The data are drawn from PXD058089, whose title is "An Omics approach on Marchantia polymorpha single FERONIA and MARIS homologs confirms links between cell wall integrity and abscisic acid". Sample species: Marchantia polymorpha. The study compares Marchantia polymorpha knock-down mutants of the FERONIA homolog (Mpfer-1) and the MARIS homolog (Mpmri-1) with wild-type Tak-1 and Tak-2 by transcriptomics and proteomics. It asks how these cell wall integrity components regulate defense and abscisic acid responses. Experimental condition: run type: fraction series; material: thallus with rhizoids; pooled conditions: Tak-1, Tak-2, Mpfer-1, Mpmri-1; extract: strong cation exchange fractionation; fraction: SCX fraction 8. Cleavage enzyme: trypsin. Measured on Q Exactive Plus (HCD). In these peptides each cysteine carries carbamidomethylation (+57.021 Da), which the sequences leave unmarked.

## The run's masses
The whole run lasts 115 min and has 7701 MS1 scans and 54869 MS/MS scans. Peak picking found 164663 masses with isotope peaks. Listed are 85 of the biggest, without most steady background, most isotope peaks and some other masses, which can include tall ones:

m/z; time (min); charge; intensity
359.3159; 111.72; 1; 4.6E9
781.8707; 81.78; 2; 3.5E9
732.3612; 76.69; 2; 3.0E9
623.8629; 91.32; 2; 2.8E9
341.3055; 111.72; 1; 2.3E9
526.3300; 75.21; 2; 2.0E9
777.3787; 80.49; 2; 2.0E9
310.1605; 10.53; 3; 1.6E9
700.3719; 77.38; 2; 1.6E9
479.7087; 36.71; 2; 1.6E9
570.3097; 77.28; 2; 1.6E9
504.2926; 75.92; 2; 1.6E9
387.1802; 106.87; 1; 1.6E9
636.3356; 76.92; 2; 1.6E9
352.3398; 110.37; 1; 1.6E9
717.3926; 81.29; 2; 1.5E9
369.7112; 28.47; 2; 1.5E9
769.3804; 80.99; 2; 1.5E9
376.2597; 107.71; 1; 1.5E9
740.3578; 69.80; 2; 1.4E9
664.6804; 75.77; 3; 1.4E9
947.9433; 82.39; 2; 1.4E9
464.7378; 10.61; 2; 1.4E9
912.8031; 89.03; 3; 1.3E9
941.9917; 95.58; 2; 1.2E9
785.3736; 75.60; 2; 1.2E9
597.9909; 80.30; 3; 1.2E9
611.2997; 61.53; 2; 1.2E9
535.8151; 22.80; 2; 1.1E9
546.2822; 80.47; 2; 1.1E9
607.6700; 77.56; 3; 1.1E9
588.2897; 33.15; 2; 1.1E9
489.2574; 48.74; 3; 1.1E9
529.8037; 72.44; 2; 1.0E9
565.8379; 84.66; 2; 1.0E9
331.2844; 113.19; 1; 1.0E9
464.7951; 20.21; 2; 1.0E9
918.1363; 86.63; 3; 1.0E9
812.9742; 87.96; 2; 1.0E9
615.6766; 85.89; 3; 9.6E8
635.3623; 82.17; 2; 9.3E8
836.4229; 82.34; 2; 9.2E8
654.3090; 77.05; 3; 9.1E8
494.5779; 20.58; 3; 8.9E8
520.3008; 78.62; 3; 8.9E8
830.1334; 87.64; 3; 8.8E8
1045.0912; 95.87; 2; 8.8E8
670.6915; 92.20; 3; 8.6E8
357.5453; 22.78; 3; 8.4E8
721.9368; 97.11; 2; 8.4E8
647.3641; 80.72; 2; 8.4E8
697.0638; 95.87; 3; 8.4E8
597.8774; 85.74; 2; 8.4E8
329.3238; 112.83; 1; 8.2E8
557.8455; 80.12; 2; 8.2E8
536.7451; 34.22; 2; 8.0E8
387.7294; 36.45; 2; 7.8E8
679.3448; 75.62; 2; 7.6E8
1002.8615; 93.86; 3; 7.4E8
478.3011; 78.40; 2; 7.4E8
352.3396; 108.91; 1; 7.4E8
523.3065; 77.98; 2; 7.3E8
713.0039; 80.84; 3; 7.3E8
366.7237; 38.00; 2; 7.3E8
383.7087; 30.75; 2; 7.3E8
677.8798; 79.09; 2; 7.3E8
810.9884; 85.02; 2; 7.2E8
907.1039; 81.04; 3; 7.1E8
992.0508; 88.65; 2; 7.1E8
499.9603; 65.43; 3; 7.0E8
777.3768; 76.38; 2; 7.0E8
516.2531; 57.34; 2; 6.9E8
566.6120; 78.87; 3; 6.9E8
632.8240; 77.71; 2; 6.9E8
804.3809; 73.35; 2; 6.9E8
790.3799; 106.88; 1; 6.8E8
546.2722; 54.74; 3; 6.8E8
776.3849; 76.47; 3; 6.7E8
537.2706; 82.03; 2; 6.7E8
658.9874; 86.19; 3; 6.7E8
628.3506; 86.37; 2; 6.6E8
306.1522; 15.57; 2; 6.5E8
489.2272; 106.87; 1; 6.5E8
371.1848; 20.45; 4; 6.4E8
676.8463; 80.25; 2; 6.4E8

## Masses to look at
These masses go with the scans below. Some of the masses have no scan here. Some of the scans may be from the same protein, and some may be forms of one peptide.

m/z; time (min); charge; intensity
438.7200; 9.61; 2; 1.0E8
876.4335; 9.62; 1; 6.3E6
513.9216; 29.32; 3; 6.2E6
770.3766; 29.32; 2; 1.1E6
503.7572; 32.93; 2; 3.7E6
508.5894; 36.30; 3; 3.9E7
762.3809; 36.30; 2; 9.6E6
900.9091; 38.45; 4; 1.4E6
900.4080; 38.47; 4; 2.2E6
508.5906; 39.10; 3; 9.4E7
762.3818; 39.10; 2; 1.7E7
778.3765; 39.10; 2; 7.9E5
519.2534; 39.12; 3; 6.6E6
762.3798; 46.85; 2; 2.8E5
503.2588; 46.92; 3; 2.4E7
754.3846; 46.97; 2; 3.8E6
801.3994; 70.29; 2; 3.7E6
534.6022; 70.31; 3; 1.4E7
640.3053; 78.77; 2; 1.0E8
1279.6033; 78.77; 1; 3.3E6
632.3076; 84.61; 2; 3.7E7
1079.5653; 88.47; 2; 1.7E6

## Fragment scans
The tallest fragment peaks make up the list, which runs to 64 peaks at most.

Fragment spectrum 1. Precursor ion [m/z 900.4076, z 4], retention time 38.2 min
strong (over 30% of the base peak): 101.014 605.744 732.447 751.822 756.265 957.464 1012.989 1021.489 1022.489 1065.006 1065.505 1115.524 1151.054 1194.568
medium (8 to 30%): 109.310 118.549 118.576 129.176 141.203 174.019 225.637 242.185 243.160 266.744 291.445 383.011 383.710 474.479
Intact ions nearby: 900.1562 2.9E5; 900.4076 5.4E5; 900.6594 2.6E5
Annotation: 957.46 is y19 2+; 1021.49 is y20 2+ +Q; 1065.01 is y21 2+ +S; 1115.52 is y22 2+ +T; 1151.05 is y23 2+ +A; 1194.57 is y24 2+ +S; 605.74 is b14 2+; 1012.99 is y20-NH3 2+; 1065.51 is y21 2+ 13C
Matches:
1) NSSHDNAGAGGGNASATSQSAASSHAGPALQQQQGYGR selected as M+1	toss-up

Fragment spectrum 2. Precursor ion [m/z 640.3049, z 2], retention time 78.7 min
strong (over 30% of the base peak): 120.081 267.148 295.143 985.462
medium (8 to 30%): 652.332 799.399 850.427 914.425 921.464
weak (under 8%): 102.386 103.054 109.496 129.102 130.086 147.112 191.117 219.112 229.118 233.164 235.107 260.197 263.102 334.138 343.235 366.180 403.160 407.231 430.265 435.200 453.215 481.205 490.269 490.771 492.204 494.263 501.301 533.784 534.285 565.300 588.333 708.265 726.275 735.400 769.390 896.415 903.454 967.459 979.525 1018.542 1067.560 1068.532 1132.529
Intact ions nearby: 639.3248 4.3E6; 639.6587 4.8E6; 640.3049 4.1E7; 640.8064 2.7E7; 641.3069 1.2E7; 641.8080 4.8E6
Annotation: 147.11 is y1 +K; 260.20 is y2 +I; 407.23 is y3 +M[Oxidation]; 494.26 is y4 +S; 565.30 is y5 +A; 652.33 is y6 +S; 799.40 is y7 +F; 914.43 is y8 +D; 985.46 is y9 +A; 1132.53 is y10 +F; 295.14 is b2 +FF; 366.18 is b3 +A; 481.21 is b4 +D; 129.10 is y1-H2O; 130.09 is y1-NH3; 343.24 is y3-CH4SO; 430.27 is y4-CH4SO; 501.30 is y5-CH4SO; 588.33 is y6-CH4SO; 735.40 is y7-CH4SO; 850.43 is y8-CH4SO; 896.42 is y8-H2O; 921.46 is y9-CH4SO; 967.46 is y9-H2O; 1068.53 is y10-CH4SO; 267.15 is a2; 453.22 is a4; 191.12 is internal FA-CO; 219.11 is internal FA; 235.11 is internal FS; 263.10 is internal DF; 334.14 is internal FAD; 120.08 is immonium F
Matches:
1) FFADFSASM[Oxidation]IK	near certain

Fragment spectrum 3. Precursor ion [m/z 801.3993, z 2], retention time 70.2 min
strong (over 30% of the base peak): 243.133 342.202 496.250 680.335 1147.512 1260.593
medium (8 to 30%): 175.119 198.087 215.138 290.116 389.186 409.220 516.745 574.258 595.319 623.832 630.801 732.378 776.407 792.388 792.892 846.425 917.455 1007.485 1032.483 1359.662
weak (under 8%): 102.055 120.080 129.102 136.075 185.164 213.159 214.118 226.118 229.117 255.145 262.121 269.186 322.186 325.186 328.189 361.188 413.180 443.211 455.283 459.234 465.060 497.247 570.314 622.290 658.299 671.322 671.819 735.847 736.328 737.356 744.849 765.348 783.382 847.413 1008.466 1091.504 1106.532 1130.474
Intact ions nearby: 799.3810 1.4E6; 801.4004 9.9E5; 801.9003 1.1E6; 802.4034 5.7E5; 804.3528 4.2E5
Annotation: 175.12 is y1 +R; 322.19 is y2 +F; 409.22 is y3 +S; 496.25 is y4 +S; 595.32 is y5 +V; 732.38 is y6 +H; 846.43 is y7 +N; 917.46 is y8 +A; 459.23 is y8 2+; 1032.48 is y9 +D; 516.75 is y9 2+; 1147.51 is y10 +D; 574.26 is y10 2+; 1260.59 is y11 +L; 630.80 is y11 2+; 1359.66 is y12 +V; 680.34 is y12 2+; 744.85 is y13 2+ +E; 243.13 is b2 +LE; 342.20 is b3 +V; 455.28 is b4 +L; 570.31 is b5 +D; 1007.49 is b9; 1130.47 is y10-NH3; 622.29 is y11-NH3 2+; 671.32 is y12-H2O 2+; 671.82 is y12-NH3 2+; 735.85 is y13-H2O 2+; 215.14 is a2; 792.39 is precursor-H2O 2+; 792.89 is precursor-NH3 2+; 185.16 is internal VL-CO; 213.16 is internal VL; 229.12 is internal EV; 328.19 is internal VLD; 443.21 is internal VLDD; 102.06 is immonium E; 120.08 is immonium F
Matches:
1) LEVLDDANHVSSFR	near certain

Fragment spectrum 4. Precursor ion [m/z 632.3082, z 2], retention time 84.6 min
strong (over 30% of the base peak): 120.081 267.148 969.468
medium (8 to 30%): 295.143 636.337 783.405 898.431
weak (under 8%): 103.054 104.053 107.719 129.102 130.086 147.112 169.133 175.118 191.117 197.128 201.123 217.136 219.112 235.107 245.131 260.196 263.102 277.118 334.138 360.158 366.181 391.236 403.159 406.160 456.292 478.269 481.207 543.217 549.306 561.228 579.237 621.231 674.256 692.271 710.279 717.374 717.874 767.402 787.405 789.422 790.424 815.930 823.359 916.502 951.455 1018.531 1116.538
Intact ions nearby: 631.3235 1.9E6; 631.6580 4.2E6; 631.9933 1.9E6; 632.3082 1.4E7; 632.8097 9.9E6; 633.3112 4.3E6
Relative to scan 2, this peptide measures about 15.99 Da lighter. The peaks in common include that scan's b2, b3, b4, y1 and y2. Moved by the same mass: scan 2's y3 to 391.24, y4 to 478.27, y5 to 549.31, y6 to 636.34, y7 to 783.41.
Annotation: 147.11 is y1 +K; 260.20 is y2 +I; 391.24 is y3 +M; 478.27 is y4 +S; 549.31 is y5 +A; 636.34 is y6 +S; 783.41 is y7 +F; 898.43 is y8 +D; 969.47 is y9 +A; 1116.54 is y10 +F; 295.14 is b2 +FF; 366.18 is b3 +A; 481.21 is b4 +D; 129.10 is y1-H2O; 130.09 is y1-NH3; 951.46 is y9-H2O; 267.15 is a2; 191.12 is internal FA-CO; 217.14 is internal MI-CO; 219.11 is internal FA; 235.11 is internal FS; 245.13 is internal MI; 263.10 is internal DF; 334.14 is internal FAD; 104.05 is immonium M; 120.08 is immonium F
Matches:
1) FFADFSASMIK	near certain

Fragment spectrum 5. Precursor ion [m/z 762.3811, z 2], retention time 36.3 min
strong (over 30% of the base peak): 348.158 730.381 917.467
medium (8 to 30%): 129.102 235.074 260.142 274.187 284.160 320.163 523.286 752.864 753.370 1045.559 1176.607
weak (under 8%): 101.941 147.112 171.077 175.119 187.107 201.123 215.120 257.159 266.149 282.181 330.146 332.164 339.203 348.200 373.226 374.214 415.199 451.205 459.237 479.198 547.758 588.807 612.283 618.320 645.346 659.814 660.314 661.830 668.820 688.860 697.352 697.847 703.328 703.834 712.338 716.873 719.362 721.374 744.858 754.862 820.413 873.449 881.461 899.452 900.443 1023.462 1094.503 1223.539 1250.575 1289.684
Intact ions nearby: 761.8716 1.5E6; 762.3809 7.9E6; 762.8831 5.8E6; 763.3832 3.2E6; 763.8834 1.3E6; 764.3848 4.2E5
Annotation: 175.12 is y1 +R; 274.19 is y2 +V; 618.32 is y5 +NTE; 719.36 is y6 +T; 820.41 is y7 +T; 917.47 is y8 +P; 459.24 is y8 2+; 1045.56 is y9 +K; 523.29 is y9 2+; 1176.61 is y10 +M; 588.81 is y10 2+; 1289.68 is y11 +L; 645.35 is y11 2+; 688.86 is y12 2+ +S; 235.07 is b2 +M[Oxidation]S; 348.16 is b3 +L; 479.20 is b4 +M; 1250.58 is b11; 257.16 is y2-NH3; 899.45 is y8-H2O; 900.44 is y8-NH3; 171.08 is b2-CH4SO; 284.16 is b3-CH4SO; 330.15 is b3-H2O; 415.20 is b4-CH4SO; 320.16 is a3; 451.21 is a4; 730.38 is precursor-CH4SO 2+; 753.37 is precursor-H2O 2+; 201.12 is internal SL; 260.14 is internal MK; 332.16 is internal SLM; 373.23 is internal LMK
Matches:
1) M[Oxidation]SLMKPTTNTEVR	near certain

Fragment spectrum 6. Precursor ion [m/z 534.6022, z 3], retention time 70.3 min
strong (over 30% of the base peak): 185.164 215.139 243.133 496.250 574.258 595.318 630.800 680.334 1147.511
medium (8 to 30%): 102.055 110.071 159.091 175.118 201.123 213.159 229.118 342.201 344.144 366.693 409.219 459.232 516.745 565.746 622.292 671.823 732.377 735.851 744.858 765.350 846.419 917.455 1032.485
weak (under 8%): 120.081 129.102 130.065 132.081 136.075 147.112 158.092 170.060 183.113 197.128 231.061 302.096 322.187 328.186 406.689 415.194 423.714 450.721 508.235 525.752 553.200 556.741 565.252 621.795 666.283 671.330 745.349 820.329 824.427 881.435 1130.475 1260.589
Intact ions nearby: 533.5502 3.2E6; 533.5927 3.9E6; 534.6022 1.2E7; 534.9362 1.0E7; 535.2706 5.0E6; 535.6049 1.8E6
The same neutral mass as scan 3, at another charge and at about the same time. Recurring here: scan 3's y9, y9 2+, y10, y10 2+, y11, y11 2+, y12 2+ and y13 2+.
Annotation: 175.12 is y1 +R; 322.19 is y2 +F; 409.22 is y3 +S; 496.25 is y4 +S; 595.32 is y5 +V; 732.38 is y6 +H; 366.69 is y6 2+; 846.42 is y7 +N; 423.71 is y7 2+; 917.46 is y8 +A; 459.23 is y8 2+; 1032.49 is y9 +D; 516.75 is y9 2+; 1147.51 is y10 +D; 574.26 is y10 2+; 1260.59 is y11 +L; 630.80 is y11 2+; 680.33 is y12 2+ +V; 744.86 is y13 2+ +E; 243.13 is b2 +LE; 342.20 is b3 +V; 158.09 is y1-NH3; 450.72 is y8-NH3 2+; 508.24 is y9-NH3 2+; 1130.48 is y10-NH3; 565.25 is y10-H2O 2+; 565.75 is y10-NH3 2+; 621.80 is y11-H2O 2+; 622.29 is y11-NH3 2+; 671.33 is y12-H2O 2+; 671.82 is y12-NH3 2+; 735.85 is y13-H2O 2+; 215.14 is a2; 185.16 is internal VL-CO; 201.12 is internal EV-CO; 213.16 is internal VL; 229.12 is internal EV; 231.06 is internal DD; 302.10 is internal DDA; 328.19 is internal VLD; 344.14 is internal LDD; 102.06 is immonium E; 110.07 is immonium H; 120.08 is immonium F
Matches:
1) LEVLDDANHVSSFR	near certain

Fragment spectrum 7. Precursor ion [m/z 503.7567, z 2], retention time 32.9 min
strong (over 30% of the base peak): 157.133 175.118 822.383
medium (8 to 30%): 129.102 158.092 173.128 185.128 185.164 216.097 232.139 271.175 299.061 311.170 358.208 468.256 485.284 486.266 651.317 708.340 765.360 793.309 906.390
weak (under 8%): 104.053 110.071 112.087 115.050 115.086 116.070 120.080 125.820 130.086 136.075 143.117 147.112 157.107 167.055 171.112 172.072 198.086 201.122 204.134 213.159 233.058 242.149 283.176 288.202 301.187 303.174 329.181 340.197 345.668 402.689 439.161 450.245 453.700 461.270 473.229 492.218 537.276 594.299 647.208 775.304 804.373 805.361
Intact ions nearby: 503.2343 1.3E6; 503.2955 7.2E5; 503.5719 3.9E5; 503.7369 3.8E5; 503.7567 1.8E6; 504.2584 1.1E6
Annotation: 175.12 is y1 +R; 232.14 is y2 +G; 303.17 is y3 +A; 450.25 is y4 +F; 537.28 is y5 +S; 594.30 is y6 +G; 651.32 is y7 +G; 708.34 is y8 +G; 765.36 is y9 +G; 822.38 is y10 +G; 185.13 is b2 +AL; 242.15 is b3 +G; 157.11 is y1-H2O; 158.09 is y1-NH3; 345.67 is y8-H2O 2+; 804.37 is y10-H2O; 805.36 is y10-NH3; 402.69 is y10-H2O 2+; 157.13 is a2; 115.05 is internal GG; 143.12 is internal LG-CO; 171.11 is internal LG; 172.07 is internal GGG; 112.09 is immonium R-NH3; 120.08 is immonium F
Matches:
1) ALGGGGGSFAGR	near certain

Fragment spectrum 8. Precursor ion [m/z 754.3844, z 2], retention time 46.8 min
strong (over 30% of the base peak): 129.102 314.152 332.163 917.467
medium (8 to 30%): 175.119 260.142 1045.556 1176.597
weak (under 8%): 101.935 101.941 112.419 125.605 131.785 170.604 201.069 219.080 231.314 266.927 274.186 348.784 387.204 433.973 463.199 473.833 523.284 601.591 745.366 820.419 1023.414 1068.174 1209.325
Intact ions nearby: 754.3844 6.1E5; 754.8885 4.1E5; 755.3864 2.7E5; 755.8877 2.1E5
Relative to scan 5, this peptide measures about 15.99 Da lighter. Recurring here: scan 5's y1, y2, y7, y8, y9, y9 2+ and y10. Moved by the same mass: that scan's b2 to 219.08, b3 to 332.16, b4 to 463.20.
Annotation: 175.12 is y1 +R; 274.19 is y2 +V; 820.42 is y7; 917.47 is y8 +P; 1045.56 is y9 +K; 523.28 is y9 2+; 1176.60 is y10 +M; 219.08 is b2 +MS; 332.16 is b3 +L; 463.20 is b4 +M; 201.07 is b2-H2O; 314.15 is b3-H2O; 745.37 is precursor-H2O 2+; 260.14 is internal MK
Matches:
1) MSLMKPTTNTEVR	near certain

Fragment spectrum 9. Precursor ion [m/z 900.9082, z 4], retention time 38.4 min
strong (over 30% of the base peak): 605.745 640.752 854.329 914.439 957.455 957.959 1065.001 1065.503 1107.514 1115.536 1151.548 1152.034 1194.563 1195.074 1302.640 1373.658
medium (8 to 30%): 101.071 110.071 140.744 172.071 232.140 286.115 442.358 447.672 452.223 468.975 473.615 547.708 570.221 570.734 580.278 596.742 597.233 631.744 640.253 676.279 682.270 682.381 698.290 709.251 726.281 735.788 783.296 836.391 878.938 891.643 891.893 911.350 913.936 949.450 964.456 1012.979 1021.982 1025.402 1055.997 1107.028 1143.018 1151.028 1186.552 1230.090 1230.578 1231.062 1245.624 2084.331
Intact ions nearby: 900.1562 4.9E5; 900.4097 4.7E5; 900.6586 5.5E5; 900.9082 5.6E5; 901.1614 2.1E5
Annotation: 232.14 is y2 +GR; 452.22 is y4 +GY; 580.28 is y5 +Q; 836.39 is y7 +QQ; 964.46 is y8 +Q; 1245.62 is y11 +PAL; 1302.64 is y12 +G; 1373.66 is y13 +A; 913.94 is y18 2+; 957.46 is y19 2+ +S; 1065.00 is y21 2+ +SQ; 1115.54 is y22 2+ +T; 1151.03 is y23 2+ +A; 1194.56 is y24 2+ +S; 1230.09 is y25 2+ +A; 726.28 is b7; 783.30 is b8 +G; 854.33 is b9 +A; 911.35 is b10 +G; 1025.40 is b12 +GG; 570.22 is b13 2+ +N; 605.75 is b14 2+ +A; 1012.98 is y20-NH3 2+; 1056.00 is y21-H2O 2+; 1107.03 is y22-NH3 2+; 709.25 is b7-NH3; 447.67 is b10-NH3 2+; 596.74 is b14-H2O 2+; 597.23 is b14-NH3 2+; 640.25 is b15-H2O 2+; 640.75 is b15-NH3 2+; 676.28 is b16-NH3 2+; 172.07 is internal GN; 101.07 is immonium Q; 110.07 is immonium H; 914.44 is y18 2+ 13C; 957.96 is y19 2+ 13C; 1065.50 is y21 2+ 13C; 1195.07 is y24 2+ 13C
Matches:
1) NSSHDNAGAGGGNASATSQSAASSHAGPALQQQQGYGR selected as M+3	very likely

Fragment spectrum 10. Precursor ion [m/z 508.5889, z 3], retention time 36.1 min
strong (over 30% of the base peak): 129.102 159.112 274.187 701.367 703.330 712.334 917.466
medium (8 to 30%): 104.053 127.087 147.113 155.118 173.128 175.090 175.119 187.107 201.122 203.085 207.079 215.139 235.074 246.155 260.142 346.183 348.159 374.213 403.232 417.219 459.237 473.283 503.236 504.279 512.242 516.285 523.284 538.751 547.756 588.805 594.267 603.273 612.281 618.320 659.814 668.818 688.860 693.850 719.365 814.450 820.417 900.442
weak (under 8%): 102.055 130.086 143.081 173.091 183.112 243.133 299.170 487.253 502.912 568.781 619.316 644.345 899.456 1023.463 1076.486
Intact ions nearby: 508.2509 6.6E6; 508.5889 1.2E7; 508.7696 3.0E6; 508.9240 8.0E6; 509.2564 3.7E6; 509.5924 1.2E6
Same neutral mass as scan 5, at another charge and at about the same time. Recurring here: scan 5's y5, y6, y7, y8, y8 2+, y9 2+, y10 2+ and y12 2+.
Annotation: 175.12 is y1 +R; 274.19 is y2 +V; 403.23 is y3 +E; 504.28 is y4 +T; 618.32 is y5 +N; 719.37 is y6 +T; 820.42 is y7 +T; 917.47 is y8 +P; 459.24 is y8 2+; 523.28 is y9 2+ +K; 588.81 is y10 2+ +M; 688.86 is y12 2+ +SL; 235.07 is b2 +M[Oxidation]S; 348.16 is b3 +L; 487.25 is y4-NH3; 899.46 is y8-H2O; 900.44 is y8-NH3; 207.08 is a2; 502.91 is precursor-NH3 3+; 102.06 is immonium E; 104.05 is immonium M
Matches:
1) M[Oxidation]SLMKPTTNTEVR	near certain
Probable co-eluting peptide: AMIGQVAGGGR, 2+, precursor 508.77. Ions: 203.09 is b2; 346.18 is y4; 417.22 is y5; 516.29 is y6; 644.35 is y7; 701.37 is y8; 814.45 is y9

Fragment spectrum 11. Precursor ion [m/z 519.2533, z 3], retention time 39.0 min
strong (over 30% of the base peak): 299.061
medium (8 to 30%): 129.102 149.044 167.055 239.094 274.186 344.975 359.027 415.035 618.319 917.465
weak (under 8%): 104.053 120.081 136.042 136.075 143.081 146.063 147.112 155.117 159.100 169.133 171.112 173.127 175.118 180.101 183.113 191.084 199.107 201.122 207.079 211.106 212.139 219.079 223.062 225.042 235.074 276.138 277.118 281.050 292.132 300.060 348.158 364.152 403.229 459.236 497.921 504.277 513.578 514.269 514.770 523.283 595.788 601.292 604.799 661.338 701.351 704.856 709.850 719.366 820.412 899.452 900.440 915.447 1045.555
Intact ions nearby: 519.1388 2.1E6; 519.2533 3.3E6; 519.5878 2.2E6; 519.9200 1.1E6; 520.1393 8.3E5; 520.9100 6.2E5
Compared with scan 5, the neutral mass is about 31.99 Da heavier. Recurring here: that scan's y2, y5, y6, y7, y8, y8 2+, y9 and y9 2+. Shifted by that mass, divided by the ion's charge: scan 5's y10 2+ to 604.80, y11 2+ to 661.34, y12 2+ to 704.86.
Annotation: 175.12 is y1 +R; 274.19 is y2 +V; 403.23 is y3 +E; 504.28 is y4 +T; 618.32 is y5 +N; 719.37 is y6 +T; 820.41 is y7 +T; 917.47 is y8 +P; 459.24 is y8 2+; 1045.56 is y9 +K; 523.28 is y9 2+; 604.80 is y10 2+ +M[Dioxidation]; 661.34 is y11 2+ +L; 704.86 is y12 2+ +S; 235.07 is b2 +M[Oxidation]S; 348.16 is b3 +L; 601.29 is y5-NH3; 701.35 is y6-H2O; 899.45 is y8-H2O; 900.44 is y8-NH3; 514.77 is y9-NH3 2+; 595.79 is y10-H2O 2+; 207.08 is a2; 497.92 is precursor-CH4SO 3+; 513.58 is precursor-NH3 3+; 364.15 is internal SLM[Dioxidation]; 104.05 is immonium M
Matches:
1) M[Oxidation]SLM[Dioxidation]KPTTNTEVR	very likely

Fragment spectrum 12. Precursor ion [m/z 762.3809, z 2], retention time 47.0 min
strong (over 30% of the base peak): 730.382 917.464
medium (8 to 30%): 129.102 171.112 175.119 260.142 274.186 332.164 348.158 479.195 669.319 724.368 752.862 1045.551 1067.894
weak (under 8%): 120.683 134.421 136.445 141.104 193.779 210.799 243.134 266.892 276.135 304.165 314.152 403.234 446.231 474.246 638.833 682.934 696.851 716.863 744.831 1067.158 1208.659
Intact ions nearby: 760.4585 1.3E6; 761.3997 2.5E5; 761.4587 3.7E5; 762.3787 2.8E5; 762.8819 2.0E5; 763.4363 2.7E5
The same precursor as scan 5, but 11 min later. A modification may sit on another residue here, which would move the fragments between the two sites. The peaks in common include that scan's b4, y1, y2, y8 and y9.
Annotation: 175.12 is y1 +R; 274.19 is y2 +V; 403.23 is y3 +E; 917.46 is y8; 1045.55 is y9 +K; 696.85 is y12 2+ +SLM[Oxidation]; 332.16 is b3 +MSL; 479.20 is b4 +M[Oxidation]; 314.15 is b3-H2O; 304.17 is a3; 730.38 is precursor-CH4SO 2+; 276.14 is internal M[Oxidation]K; 348.16 is internal SLM[Oxidation]
Matches:
1) MSLM[Oxidation]KPTTNTEVR	very likely

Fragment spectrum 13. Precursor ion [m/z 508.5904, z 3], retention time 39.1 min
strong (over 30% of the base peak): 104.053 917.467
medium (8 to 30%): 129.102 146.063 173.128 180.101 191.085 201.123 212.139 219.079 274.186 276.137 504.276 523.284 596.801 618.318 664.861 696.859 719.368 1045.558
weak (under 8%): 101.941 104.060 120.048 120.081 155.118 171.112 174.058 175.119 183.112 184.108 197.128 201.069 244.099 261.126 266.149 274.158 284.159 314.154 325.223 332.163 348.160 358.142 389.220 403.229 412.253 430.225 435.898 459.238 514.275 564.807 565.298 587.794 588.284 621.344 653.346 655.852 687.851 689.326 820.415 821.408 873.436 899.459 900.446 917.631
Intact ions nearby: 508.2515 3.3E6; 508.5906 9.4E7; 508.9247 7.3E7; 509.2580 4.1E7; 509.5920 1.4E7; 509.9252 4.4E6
The same neutral mass as scan 5, in a different charge state, but 3 min later. A modification may sit on another residue here, which would move the fragments between the two sites. The peaks in common include scan 5's y2, y5, y6, y7, y8, y8 2+, y9 and y9 2+.
Annotation: 175.12 is y1 +R; 274.19 is y2 +V; 403.23 is y3 +E; 504.28 is y4 +T; 618.32 is y5 +N; 719.37 is y6 +T; 820.42 is y7 +T; 917.47 is y8 +P; 459.24 is y8 2+; 1045.56 is y9 +K; 523.28 is y9 2+; 596.80 is y10 2+ +M[Oxidation]; 653.35 is y11 2+ +L; 435.90 is y11 3+; 696.86 is y12 2+ +S; 219.08 is b2 +MS; 332.16 is b3 +L; 899.46 is y8-H2O; 900.45 is y8-NH3; 514.28 is y9-H2O 2+; 587.79 is y10-H2O 2+; 588.28 is y10-NH3 2+; 621.34 is y11-CH4SO 2+; 664.86 is y12-CH4SO 2+; 687.85 is y12-H2O 2+; 201.07 is b2-H2O; 314.15 is b3-H2O; 191.09 is a2; 173.13 is internal SL-CO; 183.11 is internal SL-H2O; 201.12 is internal SL; 261.13 is internal LM[Oxidation]; 276.14 is internal M[Oxidation]K; 348.16 is internal SLM[Oxidation]; 389.22 is internal LM[Oxidation]K; 104.05 is immonium M
Matches:
1) MSLM[Oxidation]KPTTNTEVR	near certain

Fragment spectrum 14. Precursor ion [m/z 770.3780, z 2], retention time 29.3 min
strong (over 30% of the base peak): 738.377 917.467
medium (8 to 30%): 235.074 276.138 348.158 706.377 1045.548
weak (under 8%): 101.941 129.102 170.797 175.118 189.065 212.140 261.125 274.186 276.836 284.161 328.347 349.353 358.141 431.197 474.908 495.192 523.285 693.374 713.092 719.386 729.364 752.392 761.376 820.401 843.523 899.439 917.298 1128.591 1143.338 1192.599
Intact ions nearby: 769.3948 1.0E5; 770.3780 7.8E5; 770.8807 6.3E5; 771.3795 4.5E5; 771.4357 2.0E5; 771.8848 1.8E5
Compared with scan 13, this peptide measures about 15.99 Da heavier. Recurring here: that scan's y1, y2, y7, y8, y9 and y9 2+. Shifted by that mass: that scan's b2 to 235.07, b3 to 348.16.
Annotation: 175.12 is y1 +R; 274.19 is y2 +V; 820.40 is y7; 917.47 is y8 +P; 1045.55 is y9 +K; 523.29 is y9 2+; 1192.60 is y10 +M[Oxidation]; 235.07 is b2 +M[Oxidation]S; 348.16 is b3 +L; 495.19 is b4 +M[Oxidation]; 1128.59 is y10-CH4SO; 284.16 is b3-CH4SO; 431.20 is b4-CH4SO; 738.38 is precursor-CH4SO 2+; 761.38 is precursor-H2O 2+
Matches:
1) M[Oxidation]SLM[Oxidation]KPTTNTEVR	near certain

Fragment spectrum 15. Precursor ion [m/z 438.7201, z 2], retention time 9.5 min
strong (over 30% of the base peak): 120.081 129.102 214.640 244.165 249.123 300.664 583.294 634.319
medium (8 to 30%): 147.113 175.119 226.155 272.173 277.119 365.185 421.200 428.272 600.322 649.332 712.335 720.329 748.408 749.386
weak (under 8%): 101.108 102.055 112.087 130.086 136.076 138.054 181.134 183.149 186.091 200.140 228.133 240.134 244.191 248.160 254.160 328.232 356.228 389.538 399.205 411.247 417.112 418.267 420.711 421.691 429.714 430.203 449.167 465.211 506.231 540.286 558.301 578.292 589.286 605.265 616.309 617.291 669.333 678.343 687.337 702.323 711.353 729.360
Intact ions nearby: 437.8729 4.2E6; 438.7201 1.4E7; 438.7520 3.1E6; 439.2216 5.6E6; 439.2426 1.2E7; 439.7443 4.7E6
Annotation: 175.12 is y1 +R; 272.17 is y2 +P; 428.27 is y3 +R; 600.32 is y5 +GD; 300.66 is y5 2+; 729.36 is y6 +E; 365.19 is y6 2+; 277.12 is b2 +FE; 449.17 is b4 +GD; 605.27 is b5 +R; 702.32 is b6 +P; 254.16 is y2-H2O; 411.25 is y3-NH3; 583.29 is y5-NH3; 711.35 is y6-H2O; 712.34 is y6-NH3; 249.12 is a2; 429.71 is precursor-H2O 2+; 430.20 is precursor-NH3 2+; 102.06 is immonium E; 112.09 is immonium R-NH3; 120.08 is immonium F
Matches:
1) FEGDRPR	near certain
Probable co-eluting peptide: KAGVYDPK, 2+, precursor 439.24. Ions: 147.11 is y1; 200.14 is b2; 244.17 is y2; 356.23 is b4; 634.32 is b6; 678.34 is y6; 749.39 is y7

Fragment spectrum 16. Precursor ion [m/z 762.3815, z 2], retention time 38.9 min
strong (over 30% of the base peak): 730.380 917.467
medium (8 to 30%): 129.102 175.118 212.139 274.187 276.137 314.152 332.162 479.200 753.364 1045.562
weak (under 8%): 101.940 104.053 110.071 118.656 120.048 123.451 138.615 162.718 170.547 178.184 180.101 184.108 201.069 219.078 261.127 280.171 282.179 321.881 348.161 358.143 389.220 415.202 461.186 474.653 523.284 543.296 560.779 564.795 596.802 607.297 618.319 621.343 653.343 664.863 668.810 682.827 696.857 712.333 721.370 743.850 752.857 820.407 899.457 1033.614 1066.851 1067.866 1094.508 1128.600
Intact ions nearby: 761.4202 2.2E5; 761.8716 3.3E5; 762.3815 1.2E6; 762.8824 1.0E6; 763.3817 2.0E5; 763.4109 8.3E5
The same precursor as scan 5, but 3 min later. A modification may sit on another residue here, which would move the fragments between the two sites. The peaks in common include that scan's b4, y1, y2, y5, y7, y8, y9 and y9 2+.
Annotation: 175.12 is y1 +R; 274.19 is y2 +V; 618.32 is y5 +NTE; 820.41 is y7 +TT; 917.47 is y8 +P; 1045.56 is y9 +K; 523.28 is y9 2+; 596.80 is y10 2+ +M[Oxidation]; 653.34 is y11 2+ +L; 696.86 is y12 2+ +S; 219.08 is b2 +MS; 332.16 is b3 +L; 479.20 is b4 +M[Oxidation]; 607.30 is b5 +K; 899.46 is y8-H2O; 1128.60 is y10-CH4SO; 621.34 is y11-CH4SO 2+; 664.86 is y12-CH4SO 2+; 201.07 is b2-H2O; 314.15 is b3-H2O; 415.20 is b4-CH4SO; 461.19 is b4-H2O; 543.30 is b5-CH4SO; 730.38 is precursor-CH4SO 2+; 261.13 is internal LM[Oxidation]; 276.14 is internal M[Oxidation]K; 389.22 is internal LM[Oxidation]K; 104.05 is immonium M
Matches:
1) MSLM[Oxidation]KPTTNTEVR	near certain

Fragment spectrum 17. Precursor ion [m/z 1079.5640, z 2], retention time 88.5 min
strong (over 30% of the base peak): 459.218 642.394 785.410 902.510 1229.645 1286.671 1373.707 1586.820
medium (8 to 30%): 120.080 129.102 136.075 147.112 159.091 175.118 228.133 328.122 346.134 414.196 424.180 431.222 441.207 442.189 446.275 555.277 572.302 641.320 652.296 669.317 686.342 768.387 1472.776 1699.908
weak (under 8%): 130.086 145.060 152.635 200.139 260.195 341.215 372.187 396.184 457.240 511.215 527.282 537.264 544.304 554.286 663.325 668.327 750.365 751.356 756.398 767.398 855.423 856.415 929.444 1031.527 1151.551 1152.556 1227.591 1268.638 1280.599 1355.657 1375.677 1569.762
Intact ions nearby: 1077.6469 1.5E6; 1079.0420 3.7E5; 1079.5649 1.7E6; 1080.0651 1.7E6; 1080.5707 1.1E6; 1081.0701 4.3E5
Annotation: 147.11 is y1 +K; 260.20 is y2 +L; 446.28 is y3 +W; 642.39 is y5 +PV; 902.51 is y7 +PY; 1229.65 is y10 +PTE; 1286.67 is y11 +G; 1373.71 is y12 +S; 1472.78 is y13 +V; 1586.82 is y14 +N; 1699.91 is y15 +L; 145.06 is b2 +SG; 346.13 is b4 +SN; 459.22 is b5 +I; 572.30 is b6 +L; 686.34 is b7 +N; 785.41 is b8 +V; 129.10 is y1-H2O; 130.09 is y1-NH3; 328.12 is b4-H2O; 441.21 is b5-H2O; 442.19 is b5-NH3; 554.29 is b6-H2O; 555.28 is b6-NH3; 668.33 is b7-H2O; 669.32 is b7-NH3; 767.40 is b8-H2O; 768.39 is b8-NH3; 855.42 is b9-NH3; 431.22 is a5; 544.30 is a6; 200.14 is internal NI-CO; 228.13 is internal NI; 341.22 is internal NIL; 372.19 is internal GSNI; 457.24 is internal PYPV; 136.08 is immonium Y; 159.09 is immonium W
Matches:
1) SGSNILNVSGPTEPYPVWLK	near certain

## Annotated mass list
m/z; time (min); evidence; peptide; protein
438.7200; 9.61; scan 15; FEGDRPR; Plectin/eS10 N-terminal domain-containing protein (A0A176WA08)
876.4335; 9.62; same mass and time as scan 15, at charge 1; FEGDRPR; Plectin/eS10 N-terminal domain-containing protein (A0A176WA08)
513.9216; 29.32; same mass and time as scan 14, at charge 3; M[Oxidation]SLM[Oxidation]KPTTNTEVR; Peroxidase (A0A176WD29)
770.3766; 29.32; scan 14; M[Oxidation]SLM[Oxidation]KPTTNTEVR; Peroxidase (A0A176WD29)
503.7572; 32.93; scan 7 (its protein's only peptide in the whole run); ALGGGGGSFAGR; WRKY domain-containing protein (A0A176VKW7) (rests on one peptide)
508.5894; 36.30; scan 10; M[Oxidation]SLMKPTTNTEVR; Peroxidase (A0A176WD29)
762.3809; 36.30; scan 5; M[Oxidation]SLMKPTTNTEVR; Peroxidase (A0A176WD29)
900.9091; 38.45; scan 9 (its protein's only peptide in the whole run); NSSHDNAGAGGGNASATSQSAASSHAGPALQQQQGYGR selected as M+3; WRKY domain-containing protein (A0A176VKW7) (rests on one peptide)
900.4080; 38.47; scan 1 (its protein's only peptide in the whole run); NSSHDNAGAGGGNASATSQSAASSHAGPALQQQQGYGR selected as M+1 (uncertain); WRKY domain-containing protein (A0A176VKW7), if the peptide is right (rests on one peptide)
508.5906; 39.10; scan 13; MSLM[Oxidation]KPTTNTEVR; Peroxidase (A0A176WD29)
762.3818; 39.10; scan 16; MSLM[Oxidation]KPTTNTEVR; Peroxidase (A0A176WD29)
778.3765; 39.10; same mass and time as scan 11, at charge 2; M[Oxidation]SLM[Dioxidation]KPTTNTEVR; Peroxidase (A0A176WD29)
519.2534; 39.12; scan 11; M[Oxidation]SLM[Dioxidation]KPTTNTEVR; Peroxidase (A0A176WD29)
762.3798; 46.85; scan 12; MSLM[Oxidation]KPTTNTEVR; Peroxidase (A0A176WD29)
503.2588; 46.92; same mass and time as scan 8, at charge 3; MSLMKPTTNTEVR; Peroxidase (A0A176WD29)
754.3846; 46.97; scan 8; MSLMKPTTNTEVR; Peroxidase (A0A176WD29)
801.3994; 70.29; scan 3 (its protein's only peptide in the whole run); LEVLDDANHVSSFR; Coenzyme Q-binding protein COQ10 START domain-containing protein (A0A176VNK8) (rests on one peptide)
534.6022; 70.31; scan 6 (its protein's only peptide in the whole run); LEVLDDANHVSSFR; Coenzyme Q-binding protein COQ10 START domain-containing protein (A0A176VNK8) (rests on one peptide)
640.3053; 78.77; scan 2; FFADFSASM[Oxidation]IK; Peroxidase (A0A176WD29)
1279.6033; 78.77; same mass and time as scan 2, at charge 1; FFADFSASM[Oxidation]IK; Peroxidase (A0A176WD29)
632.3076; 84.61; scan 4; FFADFSASMIK; Peroxidase (A0A176WD29)
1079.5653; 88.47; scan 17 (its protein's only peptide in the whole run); SGSNILNVSGPTEPYPVWLK; Rieske domain-containing protein (A0AAF6BC78) (rests on one peptide)

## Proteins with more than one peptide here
- Scans 2, 4, 5, 8, 10, 11, 12, 13, 14 and 16: 2 peptides of Peroxidase (AXG93_2956s1350, A0A176WD29). These scans cover residues 301-324 of its 348 residues.
- Scans 7 and 9: 2 peptides of WRKY domain-containing protein (AXG93_3846s1090, A0A176VKW7). These scans cover residues 82-93 and 560-597 of its 714 residues. Scan 1 may belong here too.